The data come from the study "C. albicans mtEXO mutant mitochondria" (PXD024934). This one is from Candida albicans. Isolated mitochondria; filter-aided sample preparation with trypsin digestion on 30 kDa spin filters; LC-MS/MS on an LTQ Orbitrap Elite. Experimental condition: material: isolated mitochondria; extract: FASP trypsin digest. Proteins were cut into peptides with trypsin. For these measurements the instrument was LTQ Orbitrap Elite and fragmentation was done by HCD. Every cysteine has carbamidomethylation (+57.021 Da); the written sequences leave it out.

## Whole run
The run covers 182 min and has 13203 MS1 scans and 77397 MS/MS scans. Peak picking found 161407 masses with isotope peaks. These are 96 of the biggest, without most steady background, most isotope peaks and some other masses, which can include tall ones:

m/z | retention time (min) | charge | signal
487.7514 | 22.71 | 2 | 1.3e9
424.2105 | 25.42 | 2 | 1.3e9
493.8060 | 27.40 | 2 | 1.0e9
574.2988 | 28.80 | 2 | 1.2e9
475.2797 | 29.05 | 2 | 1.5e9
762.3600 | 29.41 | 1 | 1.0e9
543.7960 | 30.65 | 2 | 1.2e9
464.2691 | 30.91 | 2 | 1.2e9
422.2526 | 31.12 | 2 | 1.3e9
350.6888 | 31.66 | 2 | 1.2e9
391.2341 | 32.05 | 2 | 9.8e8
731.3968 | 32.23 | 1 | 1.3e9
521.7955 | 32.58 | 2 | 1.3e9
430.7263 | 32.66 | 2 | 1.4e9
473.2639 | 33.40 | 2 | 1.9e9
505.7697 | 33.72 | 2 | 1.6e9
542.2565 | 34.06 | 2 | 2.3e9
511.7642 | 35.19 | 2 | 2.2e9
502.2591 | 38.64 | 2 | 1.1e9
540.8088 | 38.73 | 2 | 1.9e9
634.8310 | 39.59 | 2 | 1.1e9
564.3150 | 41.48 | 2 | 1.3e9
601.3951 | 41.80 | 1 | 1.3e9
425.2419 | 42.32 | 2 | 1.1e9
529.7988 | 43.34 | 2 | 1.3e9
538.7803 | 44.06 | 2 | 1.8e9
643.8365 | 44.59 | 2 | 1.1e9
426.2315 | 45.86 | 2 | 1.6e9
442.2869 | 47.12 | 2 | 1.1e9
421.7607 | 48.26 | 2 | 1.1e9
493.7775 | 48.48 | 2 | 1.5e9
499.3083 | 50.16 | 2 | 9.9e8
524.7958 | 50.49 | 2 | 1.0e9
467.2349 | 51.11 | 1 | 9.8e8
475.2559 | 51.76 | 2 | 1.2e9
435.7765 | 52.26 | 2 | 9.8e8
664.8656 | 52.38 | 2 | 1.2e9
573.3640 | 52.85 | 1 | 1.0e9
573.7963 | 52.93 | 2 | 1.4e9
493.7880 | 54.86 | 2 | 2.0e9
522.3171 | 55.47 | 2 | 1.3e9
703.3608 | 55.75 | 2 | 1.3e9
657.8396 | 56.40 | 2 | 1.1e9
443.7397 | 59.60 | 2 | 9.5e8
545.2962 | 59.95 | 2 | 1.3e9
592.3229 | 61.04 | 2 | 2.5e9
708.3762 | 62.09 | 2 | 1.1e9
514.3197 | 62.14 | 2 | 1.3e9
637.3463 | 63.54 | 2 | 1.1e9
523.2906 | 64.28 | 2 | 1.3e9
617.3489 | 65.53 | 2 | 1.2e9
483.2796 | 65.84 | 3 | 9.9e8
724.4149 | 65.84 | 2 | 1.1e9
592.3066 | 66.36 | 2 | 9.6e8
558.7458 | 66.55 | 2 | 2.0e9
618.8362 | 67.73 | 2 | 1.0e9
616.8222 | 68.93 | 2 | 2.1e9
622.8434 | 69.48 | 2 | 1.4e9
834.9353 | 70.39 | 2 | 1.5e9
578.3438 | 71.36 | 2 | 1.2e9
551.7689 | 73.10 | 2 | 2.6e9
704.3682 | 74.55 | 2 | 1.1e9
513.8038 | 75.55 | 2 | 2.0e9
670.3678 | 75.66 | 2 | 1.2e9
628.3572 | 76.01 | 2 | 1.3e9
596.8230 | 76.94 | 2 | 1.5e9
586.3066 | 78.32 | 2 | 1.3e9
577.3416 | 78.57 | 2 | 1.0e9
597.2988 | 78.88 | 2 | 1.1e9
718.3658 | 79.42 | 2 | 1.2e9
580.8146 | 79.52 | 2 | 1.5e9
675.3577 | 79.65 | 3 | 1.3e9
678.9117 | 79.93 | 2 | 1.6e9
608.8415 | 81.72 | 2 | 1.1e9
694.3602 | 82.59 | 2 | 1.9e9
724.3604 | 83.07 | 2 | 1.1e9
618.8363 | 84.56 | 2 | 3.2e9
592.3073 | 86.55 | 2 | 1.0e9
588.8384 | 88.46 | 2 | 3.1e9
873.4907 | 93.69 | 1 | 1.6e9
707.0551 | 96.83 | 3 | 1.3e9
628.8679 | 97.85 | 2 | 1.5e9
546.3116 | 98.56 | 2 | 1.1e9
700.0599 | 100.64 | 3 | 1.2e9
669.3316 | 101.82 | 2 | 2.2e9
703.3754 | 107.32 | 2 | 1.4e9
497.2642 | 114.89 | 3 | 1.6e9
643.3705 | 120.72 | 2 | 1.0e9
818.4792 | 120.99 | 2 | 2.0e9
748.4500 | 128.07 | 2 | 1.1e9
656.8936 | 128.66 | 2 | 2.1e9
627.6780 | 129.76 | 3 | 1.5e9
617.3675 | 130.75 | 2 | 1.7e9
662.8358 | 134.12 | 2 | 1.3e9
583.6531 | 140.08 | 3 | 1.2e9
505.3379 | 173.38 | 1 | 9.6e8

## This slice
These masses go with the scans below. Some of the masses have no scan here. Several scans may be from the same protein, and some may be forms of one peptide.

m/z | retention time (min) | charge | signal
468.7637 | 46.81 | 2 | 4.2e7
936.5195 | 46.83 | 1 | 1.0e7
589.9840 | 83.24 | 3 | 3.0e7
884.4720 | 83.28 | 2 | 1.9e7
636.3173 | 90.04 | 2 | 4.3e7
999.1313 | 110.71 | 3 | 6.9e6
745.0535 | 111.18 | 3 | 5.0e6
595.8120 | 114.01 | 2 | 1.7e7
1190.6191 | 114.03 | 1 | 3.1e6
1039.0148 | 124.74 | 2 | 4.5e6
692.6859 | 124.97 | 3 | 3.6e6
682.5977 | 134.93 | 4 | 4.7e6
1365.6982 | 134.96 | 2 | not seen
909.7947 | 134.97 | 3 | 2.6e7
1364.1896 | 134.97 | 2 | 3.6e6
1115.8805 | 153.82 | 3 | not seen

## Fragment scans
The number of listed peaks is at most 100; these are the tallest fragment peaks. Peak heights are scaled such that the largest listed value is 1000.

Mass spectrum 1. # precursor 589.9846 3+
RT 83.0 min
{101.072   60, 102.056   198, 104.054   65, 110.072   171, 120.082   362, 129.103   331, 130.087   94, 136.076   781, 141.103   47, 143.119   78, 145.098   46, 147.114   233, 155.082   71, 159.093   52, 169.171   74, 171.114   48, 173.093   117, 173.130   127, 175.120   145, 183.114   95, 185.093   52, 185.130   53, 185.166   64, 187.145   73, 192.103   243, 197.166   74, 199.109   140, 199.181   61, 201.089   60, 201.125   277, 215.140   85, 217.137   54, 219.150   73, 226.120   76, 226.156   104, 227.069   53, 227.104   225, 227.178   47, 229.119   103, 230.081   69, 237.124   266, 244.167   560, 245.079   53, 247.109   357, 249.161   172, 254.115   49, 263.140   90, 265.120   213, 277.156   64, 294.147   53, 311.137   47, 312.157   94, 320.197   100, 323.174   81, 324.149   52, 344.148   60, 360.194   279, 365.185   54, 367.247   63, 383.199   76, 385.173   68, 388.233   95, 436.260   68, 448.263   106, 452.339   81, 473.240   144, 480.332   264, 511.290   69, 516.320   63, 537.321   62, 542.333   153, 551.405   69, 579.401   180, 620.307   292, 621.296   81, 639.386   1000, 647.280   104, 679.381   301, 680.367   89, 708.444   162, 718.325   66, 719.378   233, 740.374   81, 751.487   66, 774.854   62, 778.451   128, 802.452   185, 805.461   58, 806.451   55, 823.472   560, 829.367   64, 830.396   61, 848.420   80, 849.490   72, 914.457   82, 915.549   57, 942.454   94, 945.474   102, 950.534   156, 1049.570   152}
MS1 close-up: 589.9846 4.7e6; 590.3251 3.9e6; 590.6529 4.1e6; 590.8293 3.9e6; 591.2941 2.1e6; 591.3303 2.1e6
Best candidate: RPLIVEDPEVGDGFPK [99%]
Source protein: TauD/TfdA-like domain-containing protein (CAALFM_C704310CA, A0A1D8PRK5)
Peak identities: 102.056 (Imm-E), 120.082 (Imm-F), 129.103 (y1-H2O), 130.087 (y1-NH3), 147.114 (y1), 175.120 (b3-H2O++), 226.156 (y2-H2O), 244.167 (y2), 344.148 (int(VED)), 360.194 (y7++), 367.247 (b3), 448.263 (y4), 452.339 (a4), 473.240 (y9++), 480.332 (b4), 551.405 (a5), 579.401 (b5), 620.307 (y6), 708.444 (b6), 719.378 (y7), 805.461 (b7-H2O), 806.451 (b7-NH3), 823.472 (b7), 848.420 (y8), 945.474 (y9), 1049.570 (b9)

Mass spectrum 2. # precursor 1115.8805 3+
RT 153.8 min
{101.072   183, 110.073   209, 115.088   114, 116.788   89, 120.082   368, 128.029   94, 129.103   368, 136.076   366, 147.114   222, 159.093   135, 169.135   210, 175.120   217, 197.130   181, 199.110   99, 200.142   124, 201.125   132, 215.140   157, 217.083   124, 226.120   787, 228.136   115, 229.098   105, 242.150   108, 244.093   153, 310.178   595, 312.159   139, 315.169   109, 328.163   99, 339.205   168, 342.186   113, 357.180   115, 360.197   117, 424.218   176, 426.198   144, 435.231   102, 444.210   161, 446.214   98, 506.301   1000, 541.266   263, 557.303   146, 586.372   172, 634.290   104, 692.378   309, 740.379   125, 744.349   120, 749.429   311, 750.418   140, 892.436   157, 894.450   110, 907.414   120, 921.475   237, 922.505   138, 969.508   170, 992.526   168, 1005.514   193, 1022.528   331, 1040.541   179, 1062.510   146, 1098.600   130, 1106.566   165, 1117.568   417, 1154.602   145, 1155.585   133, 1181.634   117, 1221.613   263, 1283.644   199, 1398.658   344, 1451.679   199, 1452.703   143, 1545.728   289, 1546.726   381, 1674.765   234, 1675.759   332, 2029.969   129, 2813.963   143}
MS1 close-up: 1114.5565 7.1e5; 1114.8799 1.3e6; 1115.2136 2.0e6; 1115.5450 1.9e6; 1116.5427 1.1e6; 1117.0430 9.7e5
Best candidate: YGLTFVNNIPTPQISDMTEDNATQWPVYK with an M+3 precursor [90%]
Source protein: TauD/TfdA-like domain-containing protein (CAALFM_C704310CA, A0A1D8PRK5)
Peak identities: 101.072 (Imm-Q), 120.082 (Imm-F), 129.103 (y1-H2O), 136.076 (Imm-Y), 147.114 (y1), 159.093 (Imm-W), 310.178 (y2), 328.163 (int(VNN)), 339.205 (int(PQI)), 424.218 (int(PTPQ)), 435.231 (b4), 444.210 (int(QISD)), 506.301 (y4), 541.266 (int(PQISD)), 692.378 (y5), 892.436 (b8-NH3), 921.475 (y7), 992.526 (y8), 1005.514 (b9-NH3), 1022.528 (b9), 1106.566 (y9), 1221.613 (y10), 1451.679 (y12)

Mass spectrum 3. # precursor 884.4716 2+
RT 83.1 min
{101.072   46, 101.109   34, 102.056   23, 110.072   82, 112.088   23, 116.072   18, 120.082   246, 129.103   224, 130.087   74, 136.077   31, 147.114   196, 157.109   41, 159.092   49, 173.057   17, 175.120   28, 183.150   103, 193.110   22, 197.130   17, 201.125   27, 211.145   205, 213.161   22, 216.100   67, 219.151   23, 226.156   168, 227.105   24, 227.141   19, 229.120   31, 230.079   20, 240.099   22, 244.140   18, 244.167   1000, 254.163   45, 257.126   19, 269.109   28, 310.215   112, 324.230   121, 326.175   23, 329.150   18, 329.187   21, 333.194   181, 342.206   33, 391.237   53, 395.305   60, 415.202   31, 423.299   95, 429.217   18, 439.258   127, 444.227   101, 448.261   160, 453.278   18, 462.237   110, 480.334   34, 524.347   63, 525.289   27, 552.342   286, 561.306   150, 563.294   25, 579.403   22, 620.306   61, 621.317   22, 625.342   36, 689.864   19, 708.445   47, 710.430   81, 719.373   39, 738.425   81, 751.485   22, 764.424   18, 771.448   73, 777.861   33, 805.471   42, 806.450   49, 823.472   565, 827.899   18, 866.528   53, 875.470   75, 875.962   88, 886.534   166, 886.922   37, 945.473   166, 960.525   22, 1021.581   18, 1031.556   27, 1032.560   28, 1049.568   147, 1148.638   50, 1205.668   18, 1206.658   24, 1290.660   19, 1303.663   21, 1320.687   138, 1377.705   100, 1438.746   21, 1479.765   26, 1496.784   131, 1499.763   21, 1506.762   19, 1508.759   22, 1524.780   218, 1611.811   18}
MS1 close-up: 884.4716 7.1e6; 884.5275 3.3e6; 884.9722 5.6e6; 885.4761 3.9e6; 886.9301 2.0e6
The same neutral mass as scan 1, in a different charge state and at about the same time. Recurring here: scan 1's b7, b9, y1, y2, y4, y6, y7 and y9.
Best candidate: RPLIVEDPEVGDGFPK [99%]
Source protein: TauD/TfdA-like domain-containing protein (CAALFM_C704310CA, A0A1D8PRK5)
Peak identities: 101.109 (Imm-K), 102.056 (Imm-E), 112.088 (Imm-R-NH3), 120.082 (Imm-F), 129.103 (y1-H2O), 130.087 (y1-NH3), 147.114 (y1), 173.057 (int(GD)), 183.150 (int(PL-CO)), 201.125 (int(VE-CO)), 211.145 (int(PL)), 213.161 (int(IV)), 226.156 (y2-H2O), 227.105 (int(PE)), 227.141 (y2-NH3), 229.120 (int(VE)), 230.079 (int(GDG)), 244.167 (y2), 254.163 (b2), 324.230 (int(PLI)), 326.175 (int(PEV)), 329.150 (int(VGDG)), 342.206 (int(IVE)), 391.237 (y3), 423.299 (int(PLIV)), 448.261 (y4), 480.334 (b4), 525.289 (b9++), 552.342 (int(PLIVE)), 579.403 (b5), 620.306 (y6), 708.445 (b6), 719.373 (y7), 806.450 (b7-NH3), 823.472 (b7), 875.470 (precursor-H2O++), 875.962 (precursor-NH3++), 945.473 (y9), 1021.581 (a9), 1031.556 (b9-H2O), 1032.560 (b9-H2O M+1), 1049.568 (b9), 1148.638 (b10), 1205.668 (b11), 1303.663 (b12-NH3), 1320.687 (b12), 1377.705 (b13), 1496.784 (y14-H2O), 1506.762 (b14-H2O), 1524.780 (b14)

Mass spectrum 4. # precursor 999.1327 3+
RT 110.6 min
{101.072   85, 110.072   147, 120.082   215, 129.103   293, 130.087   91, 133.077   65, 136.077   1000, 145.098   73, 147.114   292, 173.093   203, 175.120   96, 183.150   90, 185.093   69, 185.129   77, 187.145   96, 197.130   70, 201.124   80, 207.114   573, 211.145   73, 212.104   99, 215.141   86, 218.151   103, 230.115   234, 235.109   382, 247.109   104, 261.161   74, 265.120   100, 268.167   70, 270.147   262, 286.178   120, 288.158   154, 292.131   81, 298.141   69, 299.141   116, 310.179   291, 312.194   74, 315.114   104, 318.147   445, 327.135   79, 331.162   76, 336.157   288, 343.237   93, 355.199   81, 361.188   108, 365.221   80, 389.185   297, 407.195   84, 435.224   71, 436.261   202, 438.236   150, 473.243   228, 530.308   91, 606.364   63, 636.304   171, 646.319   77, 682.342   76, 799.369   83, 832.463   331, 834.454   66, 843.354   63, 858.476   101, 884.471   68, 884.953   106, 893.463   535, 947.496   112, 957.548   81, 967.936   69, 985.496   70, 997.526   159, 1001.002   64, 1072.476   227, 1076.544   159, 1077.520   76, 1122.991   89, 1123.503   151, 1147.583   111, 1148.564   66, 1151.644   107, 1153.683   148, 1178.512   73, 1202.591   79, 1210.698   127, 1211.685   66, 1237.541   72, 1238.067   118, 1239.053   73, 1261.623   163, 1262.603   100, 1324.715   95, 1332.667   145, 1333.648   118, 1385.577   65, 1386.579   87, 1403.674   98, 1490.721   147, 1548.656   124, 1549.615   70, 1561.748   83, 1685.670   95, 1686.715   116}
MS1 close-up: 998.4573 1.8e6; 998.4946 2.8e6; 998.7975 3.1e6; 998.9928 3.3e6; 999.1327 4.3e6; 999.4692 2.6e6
Best candidate: AYTALTQTPITFHYDNNNEYYYYK with an M+2 precursor [98%]
Source protein: TauD/TfdA-like domain-containing protein (CAALFM_C704310CA, A0A1D8PRK5)
Peak identities: 101.072 (Imm-Q), 110.072 (Imm-H), 120.082 (Imm-F), 129.103 (y1-H2O), 130.087 (y1-NH3), 136.077 (Imm-Y), 147.114 (y1), 207.114 (a2), 235.109 (b2), 268.167 (int(TAL-H2O)), 286.178 (int(TAL)), 310.179 (y2), 312.194 (int(TPI)), 318.147 (b3-H2O), 331.162 (int(TQT)), 336.157 (b3), 389.185 (b4-H2O), 407.195 (b4), 473.243 (y3), 636.304 (y4), 799.369 (y5), 843.354 (y12++), 947.496 (b9), 1072.476 (y16++), 1122.991 (y17++), 1178.512 (y18-NH3++), 1237.541 (y19++), 1385.577 (y10), 1386.579 (y10 M+1), 1548.656 (y11), 1685.670 (y12)

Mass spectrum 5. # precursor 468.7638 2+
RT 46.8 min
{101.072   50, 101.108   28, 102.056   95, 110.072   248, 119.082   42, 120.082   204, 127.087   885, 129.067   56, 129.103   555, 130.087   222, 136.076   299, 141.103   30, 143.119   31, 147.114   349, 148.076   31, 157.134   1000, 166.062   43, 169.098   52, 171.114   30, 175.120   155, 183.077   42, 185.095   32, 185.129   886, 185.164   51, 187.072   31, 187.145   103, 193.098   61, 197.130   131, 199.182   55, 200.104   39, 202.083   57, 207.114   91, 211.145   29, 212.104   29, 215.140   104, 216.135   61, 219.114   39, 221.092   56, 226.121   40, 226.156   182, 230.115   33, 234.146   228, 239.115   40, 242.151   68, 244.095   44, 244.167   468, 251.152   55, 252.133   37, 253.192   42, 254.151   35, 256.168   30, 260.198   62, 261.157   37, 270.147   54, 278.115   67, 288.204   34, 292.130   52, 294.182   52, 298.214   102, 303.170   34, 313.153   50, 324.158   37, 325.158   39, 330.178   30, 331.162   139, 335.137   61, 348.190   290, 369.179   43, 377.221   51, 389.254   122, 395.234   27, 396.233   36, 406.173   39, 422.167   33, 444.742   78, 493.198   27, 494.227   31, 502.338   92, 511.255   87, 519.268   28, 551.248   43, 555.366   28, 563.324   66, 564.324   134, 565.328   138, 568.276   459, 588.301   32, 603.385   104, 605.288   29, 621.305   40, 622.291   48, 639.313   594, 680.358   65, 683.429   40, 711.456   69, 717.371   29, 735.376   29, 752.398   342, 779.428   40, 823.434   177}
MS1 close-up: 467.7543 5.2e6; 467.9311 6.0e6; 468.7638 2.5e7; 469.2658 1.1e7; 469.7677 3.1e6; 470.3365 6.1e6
Best candidate: LALAGYNSK [99%]
Source protein: TauD/TfdA-like domain-containing protein (CAALFM_C704310CA, A0A1D8PRK5)
Peak identities: 101.072 (int(AG-CO)), 101.108 (Imm-K), 129.067 (int(AG)), 129.103 (y1-H2O), 130.087 (y1-NH3), 136.076 (Imm-Y), 147.114 (y1), 157.134 (a2), 185.129 (b2), 193.098 (int(GY-CO)), 202.083 (int(NS)), 216.135 (y2-H2O), 221.092 (int(GY)), 234.146 (y2), 242.151 (int(LAG)), 256.168 (int(ALA)), 278.115 (int(YN)), 292.130 (int(AGY)), 298.214 (b3), 330.178 (y3-H2O), 331.162 (y3-NH3), 335.137 (int(GYN)), 348.190 (y3), 406.173 (int(AGYN)), 422.167 (int(GYNS)), 494.227 (y4-NH3), 511.255 (y4), 551.248 (y5-NH3), 568.276 (y5), 621.305 (y6-H2O), 622.291 (y6-NH3), 639.313 (y6), 735.376 (y7-NH3), 752.398 (y7), 823.434 (y8)

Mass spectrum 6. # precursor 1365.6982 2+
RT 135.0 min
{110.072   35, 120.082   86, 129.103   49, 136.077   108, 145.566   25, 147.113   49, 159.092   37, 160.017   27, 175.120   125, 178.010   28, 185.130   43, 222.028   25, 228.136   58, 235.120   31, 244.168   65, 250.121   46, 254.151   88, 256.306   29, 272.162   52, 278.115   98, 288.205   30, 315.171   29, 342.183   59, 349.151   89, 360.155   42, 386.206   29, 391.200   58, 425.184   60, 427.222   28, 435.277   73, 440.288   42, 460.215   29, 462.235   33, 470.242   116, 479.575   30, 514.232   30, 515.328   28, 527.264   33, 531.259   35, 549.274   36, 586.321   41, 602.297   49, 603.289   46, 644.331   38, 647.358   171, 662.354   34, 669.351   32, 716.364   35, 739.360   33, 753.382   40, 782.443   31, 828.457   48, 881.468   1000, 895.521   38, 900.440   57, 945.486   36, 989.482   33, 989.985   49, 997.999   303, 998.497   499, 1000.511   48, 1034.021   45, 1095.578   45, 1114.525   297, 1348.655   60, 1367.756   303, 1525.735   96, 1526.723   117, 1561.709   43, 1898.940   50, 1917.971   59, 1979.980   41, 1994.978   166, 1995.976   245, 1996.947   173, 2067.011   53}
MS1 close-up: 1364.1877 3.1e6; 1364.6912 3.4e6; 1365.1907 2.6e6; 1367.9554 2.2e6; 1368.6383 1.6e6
Best candidate: IASINYAPPFQ[+0.9840]GPFEVDPHPDFIR with an M+2 precursor [50%] / IASINYAPPFQGPFEVDPHPDFIR with an M+3 precursor [40%]
Source protein: TauD/TfdA-like domain-containing protein (CAALFM_C704310CA, A0A1D8PRK5)
Peak identities (top candidate): 110.072 (Imm-H), 120.082 (Imm-F), 136.077 (Imm-Y), 175.120 (y1), 185.130 (b2), 228.136 (int(IN)), 235.120 (int(PH)), 244.168 (a3), 250.121 (int(NY-CO)), 254.151 (b3-H2O), 272.162 (b3), 278.115 (int(NY)), 288.205 (y2), 315.171 (int(SIN)), 342.183 (int(PPF)), 349.151 (int(NYA)), 386.206 (int(ASIN)), 391.200 (int(INY)), 435.277 (y3), 647.358 (y5), 662.354 (b6), 716.364 (b7-NH3), 881.468 (y7), 989.482 (y17-H2O++), 989.985 (y17-NH3++), 998.497 (y17++), 1034.021 (y18++), 1095.578 (y9), 1525.735 (y13), 1898.940 (y16), 1995.976 (y17), 2067.011 (y18)

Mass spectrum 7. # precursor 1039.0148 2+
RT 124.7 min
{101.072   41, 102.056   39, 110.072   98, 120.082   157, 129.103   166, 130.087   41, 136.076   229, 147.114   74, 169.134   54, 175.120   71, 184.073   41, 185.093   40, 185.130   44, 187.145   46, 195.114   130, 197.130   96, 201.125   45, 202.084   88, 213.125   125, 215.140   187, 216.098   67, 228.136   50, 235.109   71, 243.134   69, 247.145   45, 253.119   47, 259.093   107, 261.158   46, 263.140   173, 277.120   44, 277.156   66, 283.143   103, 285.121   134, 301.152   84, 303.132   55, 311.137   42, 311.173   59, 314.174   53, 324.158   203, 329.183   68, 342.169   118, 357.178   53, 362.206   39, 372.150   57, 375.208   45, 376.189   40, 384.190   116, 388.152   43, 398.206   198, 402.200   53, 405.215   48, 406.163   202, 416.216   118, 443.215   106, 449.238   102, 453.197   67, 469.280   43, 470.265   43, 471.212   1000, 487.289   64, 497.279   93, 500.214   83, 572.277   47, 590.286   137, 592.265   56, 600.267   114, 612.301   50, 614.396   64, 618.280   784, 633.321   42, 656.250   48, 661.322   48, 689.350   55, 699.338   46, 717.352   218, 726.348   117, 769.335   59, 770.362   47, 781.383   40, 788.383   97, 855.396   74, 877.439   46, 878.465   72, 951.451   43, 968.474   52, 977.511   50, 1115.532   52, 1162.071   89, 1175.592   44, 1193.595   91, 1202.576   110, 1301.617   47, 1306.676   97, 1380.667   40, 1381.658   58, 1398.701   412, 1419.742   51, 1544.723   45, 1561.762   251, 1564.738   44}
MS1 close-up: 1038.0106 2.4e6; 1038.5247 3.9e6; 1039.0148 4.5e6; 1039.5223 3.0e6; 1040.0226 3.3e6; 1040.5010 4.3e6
Best candidate: LTNSVYPVSFLENYSTNK with an M+1 precursor [90%]
Source protein: TauD/TfdA-like domain-containing protein (CAALFM_C704310CA, A0A1D8PRK5)
Peak identities: 102.056 (Imm-E), 120.082 (Imm-F), 129.103 (y1-H2O), 130.087 (y1-NH3), 136.076 (Imm-Y), 147.114 (y1), 187.145 (a2), 197.130 (b2-H2O), 215.140 (b2), 261.158 (y2), 283.143 (int(NSV-H2O)), 285.121 (int(TNS-H2O)), 301.152 (int(NSV)), 303.132 (int(TNS)), 311.173 (b3-H2O), 329.183 (b3), 357.178 (int(LEN)), 362.206 (y3), 398.206 (b4-H2O), 402.200 (int(TNSV)), 416.216 (b4), 449.238 (y4), 497.279 (b5-H2O), 612.301 (y5), 661.322 (b6-NH3), 726.348 (y6), 781.383 (y13++), 855.396 (y7), 951.451 (y8-NH3), 968.474 (y8), 1115.532 (y9), 1202.576 (y10), 1381.658 (y12-NH3), 1398.701 (y12), 1544.723 (y13-NH3), 1561.762 (y13)

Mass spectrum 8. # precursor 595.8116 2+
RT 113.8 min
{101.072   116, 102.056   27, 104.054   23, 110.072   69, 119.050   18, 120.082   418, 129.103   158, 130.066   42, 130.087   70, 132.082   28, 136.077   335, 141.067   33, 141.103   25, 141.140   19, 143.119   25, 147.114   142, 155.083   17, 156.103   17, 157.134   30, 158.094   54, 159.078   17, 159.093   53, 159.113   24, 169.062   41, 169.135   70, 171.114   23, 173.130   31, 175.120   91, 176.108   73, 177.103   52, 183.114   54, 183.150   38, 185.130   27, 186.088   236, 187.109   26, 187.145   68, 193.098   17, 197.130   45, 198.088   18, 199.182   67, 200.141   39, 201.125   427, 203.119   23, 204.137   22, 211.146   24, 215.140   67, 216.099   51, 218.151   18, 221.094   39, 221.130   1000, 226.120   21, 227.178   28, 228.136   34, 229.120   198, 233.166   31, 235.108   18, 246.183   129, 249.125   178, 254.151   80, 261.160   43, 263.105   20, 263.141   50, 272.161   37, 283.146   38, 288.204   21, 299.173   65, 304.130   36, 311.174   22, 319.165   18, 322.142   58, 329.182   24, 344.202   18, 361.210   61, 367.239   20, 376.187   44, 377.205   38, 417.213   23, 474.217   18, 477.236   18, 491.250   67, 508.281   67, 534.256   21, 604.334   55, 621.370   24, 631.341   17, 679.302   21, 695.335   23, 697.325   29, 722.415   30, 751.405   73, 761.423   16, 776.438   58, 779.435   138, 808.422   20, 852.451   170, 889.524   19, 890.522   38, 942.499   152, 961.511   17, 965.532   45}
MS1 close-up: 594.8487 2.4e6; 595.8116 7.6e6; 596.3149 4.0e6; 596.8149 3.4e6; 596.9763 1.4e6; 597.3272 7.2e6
Best candidate: TFYGTLFDVK [99%]
Source protein: TauD/TfdA-like domain-containing protein (CAALFM_C704310CA, A0A1D8PRK5)
Peak identities: 120.082 (Imm-F), 129.103 (y1-H2O), 130.087 (y1-NH3), 136.077 (Imm-Y), 141.067 (int(GT-H2O)), 147.114 (y1), 159.078 (int(GT)), 187.145 (int(TL-CO)), 193.098 (int(YG-CO)), 197.130 (int(TL-H2O)), 215.140 (int(TL)), 221.094 (int(YG)), 221.130 (a2), 233.166 (int(LF-CO)), 235.108 (int(FD-CO)), 246.183 (y2), 249.125 (b2), 254.151 (int(GTL-H2O)), 261.160 (int(LF)), 263.105 (int(FD)), 272.161 (int(GTL)), 304.130 (int(YGT-H2O)), 322.142 (int(YGT)), 361.210 (y3), 376.187 (int(LFD)), 477.236 (int(TLFD)), 491.250 (y4-NH3), 508.281 (y4), 604.334 (y5-NH3), 621.370 (y5), 722.415 (y6), 761.423 (y7-H2O), 779.435 (y7), 942.499 (y8)

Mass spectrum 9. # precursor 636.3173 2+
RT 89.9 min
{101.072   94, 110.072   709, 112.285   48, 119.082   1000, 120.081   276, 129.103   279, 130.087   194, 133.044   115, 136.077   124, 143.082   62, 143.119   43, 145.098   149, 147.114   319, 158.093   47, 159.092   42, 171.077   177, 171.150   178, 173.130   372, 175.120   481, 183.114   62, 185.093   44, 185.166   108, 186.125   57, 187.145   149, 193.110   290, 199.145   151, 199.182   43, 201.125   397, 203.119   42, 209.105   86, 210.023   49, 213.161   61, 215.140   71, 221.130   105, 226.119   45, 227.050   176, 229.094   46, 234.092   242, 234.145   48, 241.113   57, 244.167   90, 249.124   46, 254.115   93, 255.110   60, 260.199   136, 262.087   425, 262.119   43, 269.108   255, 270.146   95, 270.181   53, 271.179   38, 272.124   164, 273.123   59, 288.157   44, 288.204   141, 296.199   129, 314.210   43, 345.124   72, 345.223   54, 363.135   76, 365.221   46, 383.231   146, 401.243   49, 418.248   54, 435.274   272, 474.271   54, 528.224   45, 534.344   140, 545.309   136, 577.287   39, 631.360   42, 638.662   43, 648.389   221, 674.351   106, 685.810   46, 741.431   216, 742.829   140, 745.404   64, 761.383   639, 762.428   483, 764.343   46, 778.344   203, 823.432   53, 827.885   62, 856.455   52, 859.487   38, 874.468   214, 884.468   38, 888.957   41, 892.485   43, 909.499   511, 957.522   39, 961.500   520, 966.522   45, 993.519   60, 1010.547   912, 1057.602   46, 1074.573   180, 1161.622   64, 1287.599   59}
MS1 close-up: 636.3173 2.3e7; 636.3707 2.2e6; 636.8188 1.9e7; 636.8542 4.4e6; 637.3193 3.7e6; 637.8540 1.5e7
Best candidate: TCTFNNVFLR [99%]
Source protein: TauD/TfdA-like domain-containing protein (CAALFM_C704310CA, A0A1D8PRK5)
Peak identities: 120.081 (Imm-F), 133.044 (Imm-C(cam)), 158.093 (y1-NH3), 175.120 (y1), 234.092 (a2), 262.087 (b2), 271.179 (y2-NH3), 288.204 (y2), 345.124 (b3-H2O), 363.135 (b3), 418.248 (y3-NH3), 435.274 (y3), 474.271 (int(NVFL)), 534.344 (y4), 631.360 (y5-NH3), 648.389 (y5), 745.404 (y6-NH3), 762.428 (y6), 909.499 (y7), 993.519 (y8-NH3), 1010.547 (y8)

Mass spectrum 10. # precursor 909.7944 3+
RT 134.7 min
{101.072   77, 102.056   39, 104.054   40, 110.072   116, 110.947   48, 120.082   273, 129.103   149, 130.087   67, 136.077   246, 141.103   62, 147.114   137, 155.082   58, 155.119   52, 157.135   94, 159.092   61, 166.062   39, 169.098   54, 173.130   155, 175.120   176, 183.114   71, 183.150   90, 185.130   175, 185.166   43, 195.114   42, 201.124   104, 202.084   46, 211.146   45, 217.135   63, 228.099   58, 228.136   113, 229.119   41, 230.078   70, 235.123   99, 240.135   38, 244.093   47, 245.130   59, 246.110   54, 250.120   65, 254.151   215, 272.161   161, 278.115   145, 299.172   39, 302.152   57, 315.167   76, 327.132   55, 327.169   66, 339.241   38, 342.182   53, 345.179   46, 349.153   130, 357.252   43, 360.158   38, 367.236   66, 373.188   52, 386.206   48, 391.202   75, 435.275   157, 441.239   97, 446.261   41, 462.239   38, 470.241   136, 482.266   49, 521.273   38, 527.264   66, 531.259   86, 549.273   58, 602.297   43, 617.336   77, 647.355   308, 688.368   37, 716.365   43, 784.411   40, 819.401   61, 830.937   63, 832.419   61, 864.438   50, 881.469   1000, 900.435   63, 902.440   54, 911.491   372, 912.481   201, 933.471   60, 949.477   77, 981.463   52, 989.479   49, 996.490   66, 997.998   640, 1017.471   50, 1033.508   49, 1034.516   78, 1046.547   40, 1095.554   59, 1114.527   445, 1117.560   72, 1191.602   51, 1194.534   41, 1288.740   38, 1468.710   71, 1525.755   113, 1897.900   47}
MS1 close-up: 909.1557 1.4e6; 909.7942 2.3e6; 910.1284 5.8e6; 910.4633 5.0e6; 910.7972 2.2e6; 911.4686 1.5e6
Best candidate: IASINYAPPFQGPFEVDPHPDFIR [99%]
Source protein: TauD/TfdA-like domain-containing protein (CAALFM_C704310CA, A0A1D8PRK5)
Peak identities: 101.072 (Imm-Q), 102.056 (Imm-E), 110.072 (Imm-H), 120.082 (Imm-F), 136.077 (Imm-Y), 141.103 (int(AP-CO)), 155.082 (int(GP)), 157.135 (a2), 169.098 (int(AP)), 173.130 (int(SI-CO)), 175.120 (y1), 183.114 (int(SI-H2O)), 185.130 (b2), 195.114 (int(PP)), 201.124 (int(SI)), 217.135 (int(PF-CO)), 228.136 (int(IN)), 229.119 (int(EV)), 245.130 (int(PF)), 250.120 (int(NY-CO)), 254.151 (b3-H2O), 272.161 (b3), 278.115 (int(NY)), 302.152 (int(GPF)), 315.167 (int(SIN)), 342.182 (int(PPF)), 349.153 (int(NYA)), 360.158 (int(PDF)), 367.236 (b4-H2O), 373.188 (int(PFQ)), 386.206 (int(ASIN)), 391.202 (int(INY)), 435.275 (y3), 441.239 (y7++), 462.239 (int(INYA)), 470.241 (int(PPFQ)), 482.266 (b5-NH3), 527.264 (int(PPFQG)), 647.355 (y5), 716.365 (b7-NH3), 784.411 (y6), 864.438 (y7-NH3), 881.469 (y7), 949.477 (y16++), 989.479 (y17-NH3++), 996.490 (y8), 997.998 (y17++), 1033.508 (y18++), 1095.554 (y9), 1468.710 (y12), 1525.755 (y13)

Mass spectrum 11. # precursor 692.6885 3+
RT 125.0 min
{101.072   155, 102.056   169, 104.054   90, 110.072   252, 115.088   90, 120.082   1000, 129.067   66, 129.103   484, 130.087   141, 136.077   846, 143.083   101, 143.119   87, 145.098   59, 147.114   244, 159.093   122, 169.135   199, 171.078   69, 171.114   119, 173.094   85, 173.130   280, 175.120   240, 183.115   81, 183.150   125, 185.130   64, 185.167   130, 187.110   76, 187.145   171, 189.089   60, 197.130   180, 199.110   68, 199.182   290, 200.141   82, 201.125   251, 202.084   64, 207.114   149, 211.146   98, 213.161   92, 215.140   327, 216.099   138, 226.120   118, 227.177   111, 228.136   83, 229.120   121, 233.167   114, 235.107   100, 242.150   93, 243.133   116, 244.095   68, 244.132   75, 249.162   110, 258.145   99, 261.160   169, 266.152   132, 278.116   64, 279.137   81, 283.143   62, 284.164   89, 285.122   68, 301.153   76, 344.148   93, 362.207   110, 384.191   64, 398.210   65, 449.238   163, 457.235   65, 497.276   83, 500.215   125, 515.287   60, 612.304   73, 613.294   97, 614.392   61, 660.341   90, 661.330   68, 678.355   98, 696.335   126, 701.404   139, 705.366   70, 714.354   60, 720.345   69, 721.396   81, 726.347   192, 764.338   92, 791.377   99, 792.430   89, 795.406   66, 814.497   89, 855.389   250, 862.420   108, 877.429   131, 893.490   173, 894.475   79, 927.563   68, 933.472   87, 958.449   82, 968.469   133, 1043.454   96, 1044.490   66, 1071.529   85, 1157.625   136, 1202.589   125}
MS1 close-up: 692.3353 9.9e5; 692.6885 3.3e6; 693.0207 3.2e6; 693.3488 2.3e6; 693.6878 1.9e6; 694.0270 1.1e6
Best candidate: LTNSVYPVSFLENYSTNK [90%]
Source protein: TauD/TfdA-like domain-containing protein (CAALFM_C704310CA, A0A1D8PRK5)
Peak identities: 102.056 (Imm-E), 120.082 (Imm-F), 129.103 (y1-H2O), 130.087 (y1-NH3), 136.077 (Imm-Y), 147.114 (y1), 173.094 (y3-NH3++), 187.145 (a2), 197.130 (b2-H2O), 215.140 (b2), 244.132 (y2-NH3), 261.160 (y2), 266.152 (int(PVS-H2O)), 283.143 (int(NSV-H2O)), 284.164 (int(PVS)), 301.153 (int(NSV)), 362.207 (y3), 398.210 (b4-H2O), 449.238 (y4), 497.276 (b5-H2O), 515.287 (b5), 612.304 (y5), 660.341 (b6-H2O), 661.330 (b6-NH3), 678.355 (b6), 726.347 (y6), 855.389 (y7), 968.469 (y8), 1202.589 (y10)

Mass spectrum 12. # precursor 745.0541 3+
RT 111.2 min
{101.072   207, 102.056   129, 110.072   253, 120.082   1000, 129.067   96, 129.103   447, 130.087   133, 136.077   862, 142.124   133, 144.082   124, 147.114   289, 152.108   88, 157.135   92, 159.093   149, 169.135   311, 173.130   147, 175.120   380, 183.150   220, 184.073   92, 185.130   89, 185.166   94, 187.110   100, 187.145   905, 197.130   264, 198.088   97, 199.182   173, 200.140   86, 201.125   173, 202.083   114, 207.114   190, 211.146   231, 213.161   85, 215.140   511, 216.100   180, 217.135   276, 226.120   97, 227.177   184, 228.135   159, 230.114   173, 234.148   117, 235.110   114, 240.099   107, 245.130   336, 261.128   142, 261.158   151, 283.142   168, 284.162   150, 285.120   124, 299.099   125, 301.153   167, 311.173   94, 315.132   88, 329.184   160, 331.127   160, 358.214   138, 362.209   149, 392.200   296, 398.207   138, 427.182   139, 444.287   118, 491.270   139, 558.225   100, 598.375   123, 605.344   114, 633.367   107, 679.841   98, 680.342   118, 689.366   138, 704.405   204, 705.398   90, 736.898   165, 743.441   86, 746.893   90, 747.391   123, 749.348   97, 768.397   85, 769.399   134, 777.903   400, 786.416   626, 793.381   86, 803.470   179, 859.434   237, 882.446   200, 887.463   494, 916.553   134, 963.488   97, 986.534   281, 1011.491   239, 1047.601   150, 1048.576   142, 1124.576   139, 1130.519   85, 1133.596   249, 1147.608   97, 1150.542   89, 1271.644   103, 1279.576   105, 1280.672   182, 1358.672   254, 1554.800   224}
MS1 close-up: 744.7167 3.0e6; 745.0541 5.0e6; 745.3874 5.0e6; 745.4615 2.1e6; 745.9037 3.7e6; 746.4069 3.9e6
Best candidate: LTNSVYPVSFLENYSTNKR with an M+1 precursor [99%]
Source protein: TauD/TfdA-like domain-containing protein (CAALFM_C704310CA, A0A1D8PRK5)
Peak identities: 102.056 (Imm-E), 120.082 (Imm-F), 136.077 (Imm-Y), 175.120 (y1), 187.145 (a2), 197.130 (b2-H2O), 215.140 (b2), 283.142 (int(NSV-H2O)), 284.162 (int(PVS)), 301.153 (int(NSV)), 311.173 (b3-H2O), 329.184 (b3), 398.207 (b4-H2O), 605.344 (y5), 679.841 (y11++), 680.342 (y11++ M+1), 768.397 (y6), 769.399 (y6 M+1), 777.903 (y13++), 859.434 (y14++), 882.446 (y7), 1011.491 (y8), 1124.576 (y9), 1271.644 (y10), 1358.672 (y11), 1554.800 (y13)

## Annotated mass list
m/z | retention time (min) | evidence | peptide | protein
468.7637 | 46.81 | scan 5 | LALAGYNSK | TauD/TfdA-like domain-containing protein (A0A1D8PRK5)
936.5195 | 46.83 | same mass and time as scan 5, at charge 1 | LALAGYNSK | TauD/TfdA-like domain-containing protein (A0A1D8PRK5)
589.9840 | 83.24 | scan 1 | RPLIVEDPEVGDGFPK | TauD/TfdA-like domain-containing protein (A0A1D8PRK5)
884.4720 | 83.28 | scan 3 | RPLIVEDPEVGDGFPK | TauD/TfdA-like domain-containing protein (A0A1D8PRK5)
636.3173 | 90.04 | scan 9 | TCTFNNVFLR | TauD/TfdA-like domain-containing protein (A0A1D8PRK5)
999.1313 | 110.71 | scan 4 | AYTALTQTPITFHYDNNNEYYYYK with an M+2 precursor | TauD/TfdA-like domain-containing protein (A0A1D8PRK5)
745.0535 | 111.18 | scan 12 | LTNSVYPVSFLENYSTNKR with an M+1 precursor | TauD/TfdA-like domain-containing protein (A0A1D8PRK5)
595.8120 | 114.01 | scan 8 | TFYGTLFDVK | TauD/TfdA-like domain-containing protein (A0A1D8PRK5)
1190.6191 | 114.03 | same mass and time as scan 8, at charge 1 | TFYGTLFDVK | TauD/TfdA-like domain-containing protein (A0A1D8PRK5)
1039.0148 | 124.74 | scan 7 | LTNSVYPVSFLENYSTNK with an M+1 precursor | TauD/TfdA-like domain-containing protein (A0A1D8PRK5)
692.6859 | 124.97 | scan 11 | LTNSVYPVSFLENYSTNK | TauD/TfdA-like domain-containing protein (A0A1D8PRK5)
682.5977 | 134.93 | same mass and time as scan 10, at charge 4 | IASINYAPPFQGPFEVDPHPDFIR | TauD/TfdA-like domain-containing protein (A0A1D8PRK5)
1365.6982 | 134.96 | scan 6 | IASINYAPPFQ[+0.9840]GPFEVDPHPDFIR with an M+2 precursor (uncertain) | TauD/TfdA-like domain-containing protein (A0A1D8PRK5)
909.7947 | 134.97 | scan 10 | IASINYAPPFQGPFEVDPHPDFIR | TauD/TfdA-like domain-containing protein (A0A1D8PRK5)
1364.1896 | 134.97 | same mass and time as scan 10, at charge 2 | IASINYAPPFQGPFEVDPHPDFIR | TauD/TfdA-like domain-containing protein (A0A1D8PRK5)
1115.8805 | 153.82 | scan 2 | YGLTFVNNIPTPQISDMTEDNATQWPVYK with an M+3 precursor | TauD/TfdA-like domain-containing protein (A0A1D8PRK5)

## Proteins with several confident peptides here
- Scans 1, 2, 3, 4, 5, 6, 7, 8, 9, 10, 11 and 12: 9 peptides of TauD/TfdA-like domain-containing protein (CAALFM_C704310CA, A0A1D8PRK5). These scans cover residues 15-23, 33-42, 92-110, 158-186, 197-206 and 271-334 of its 407 residues.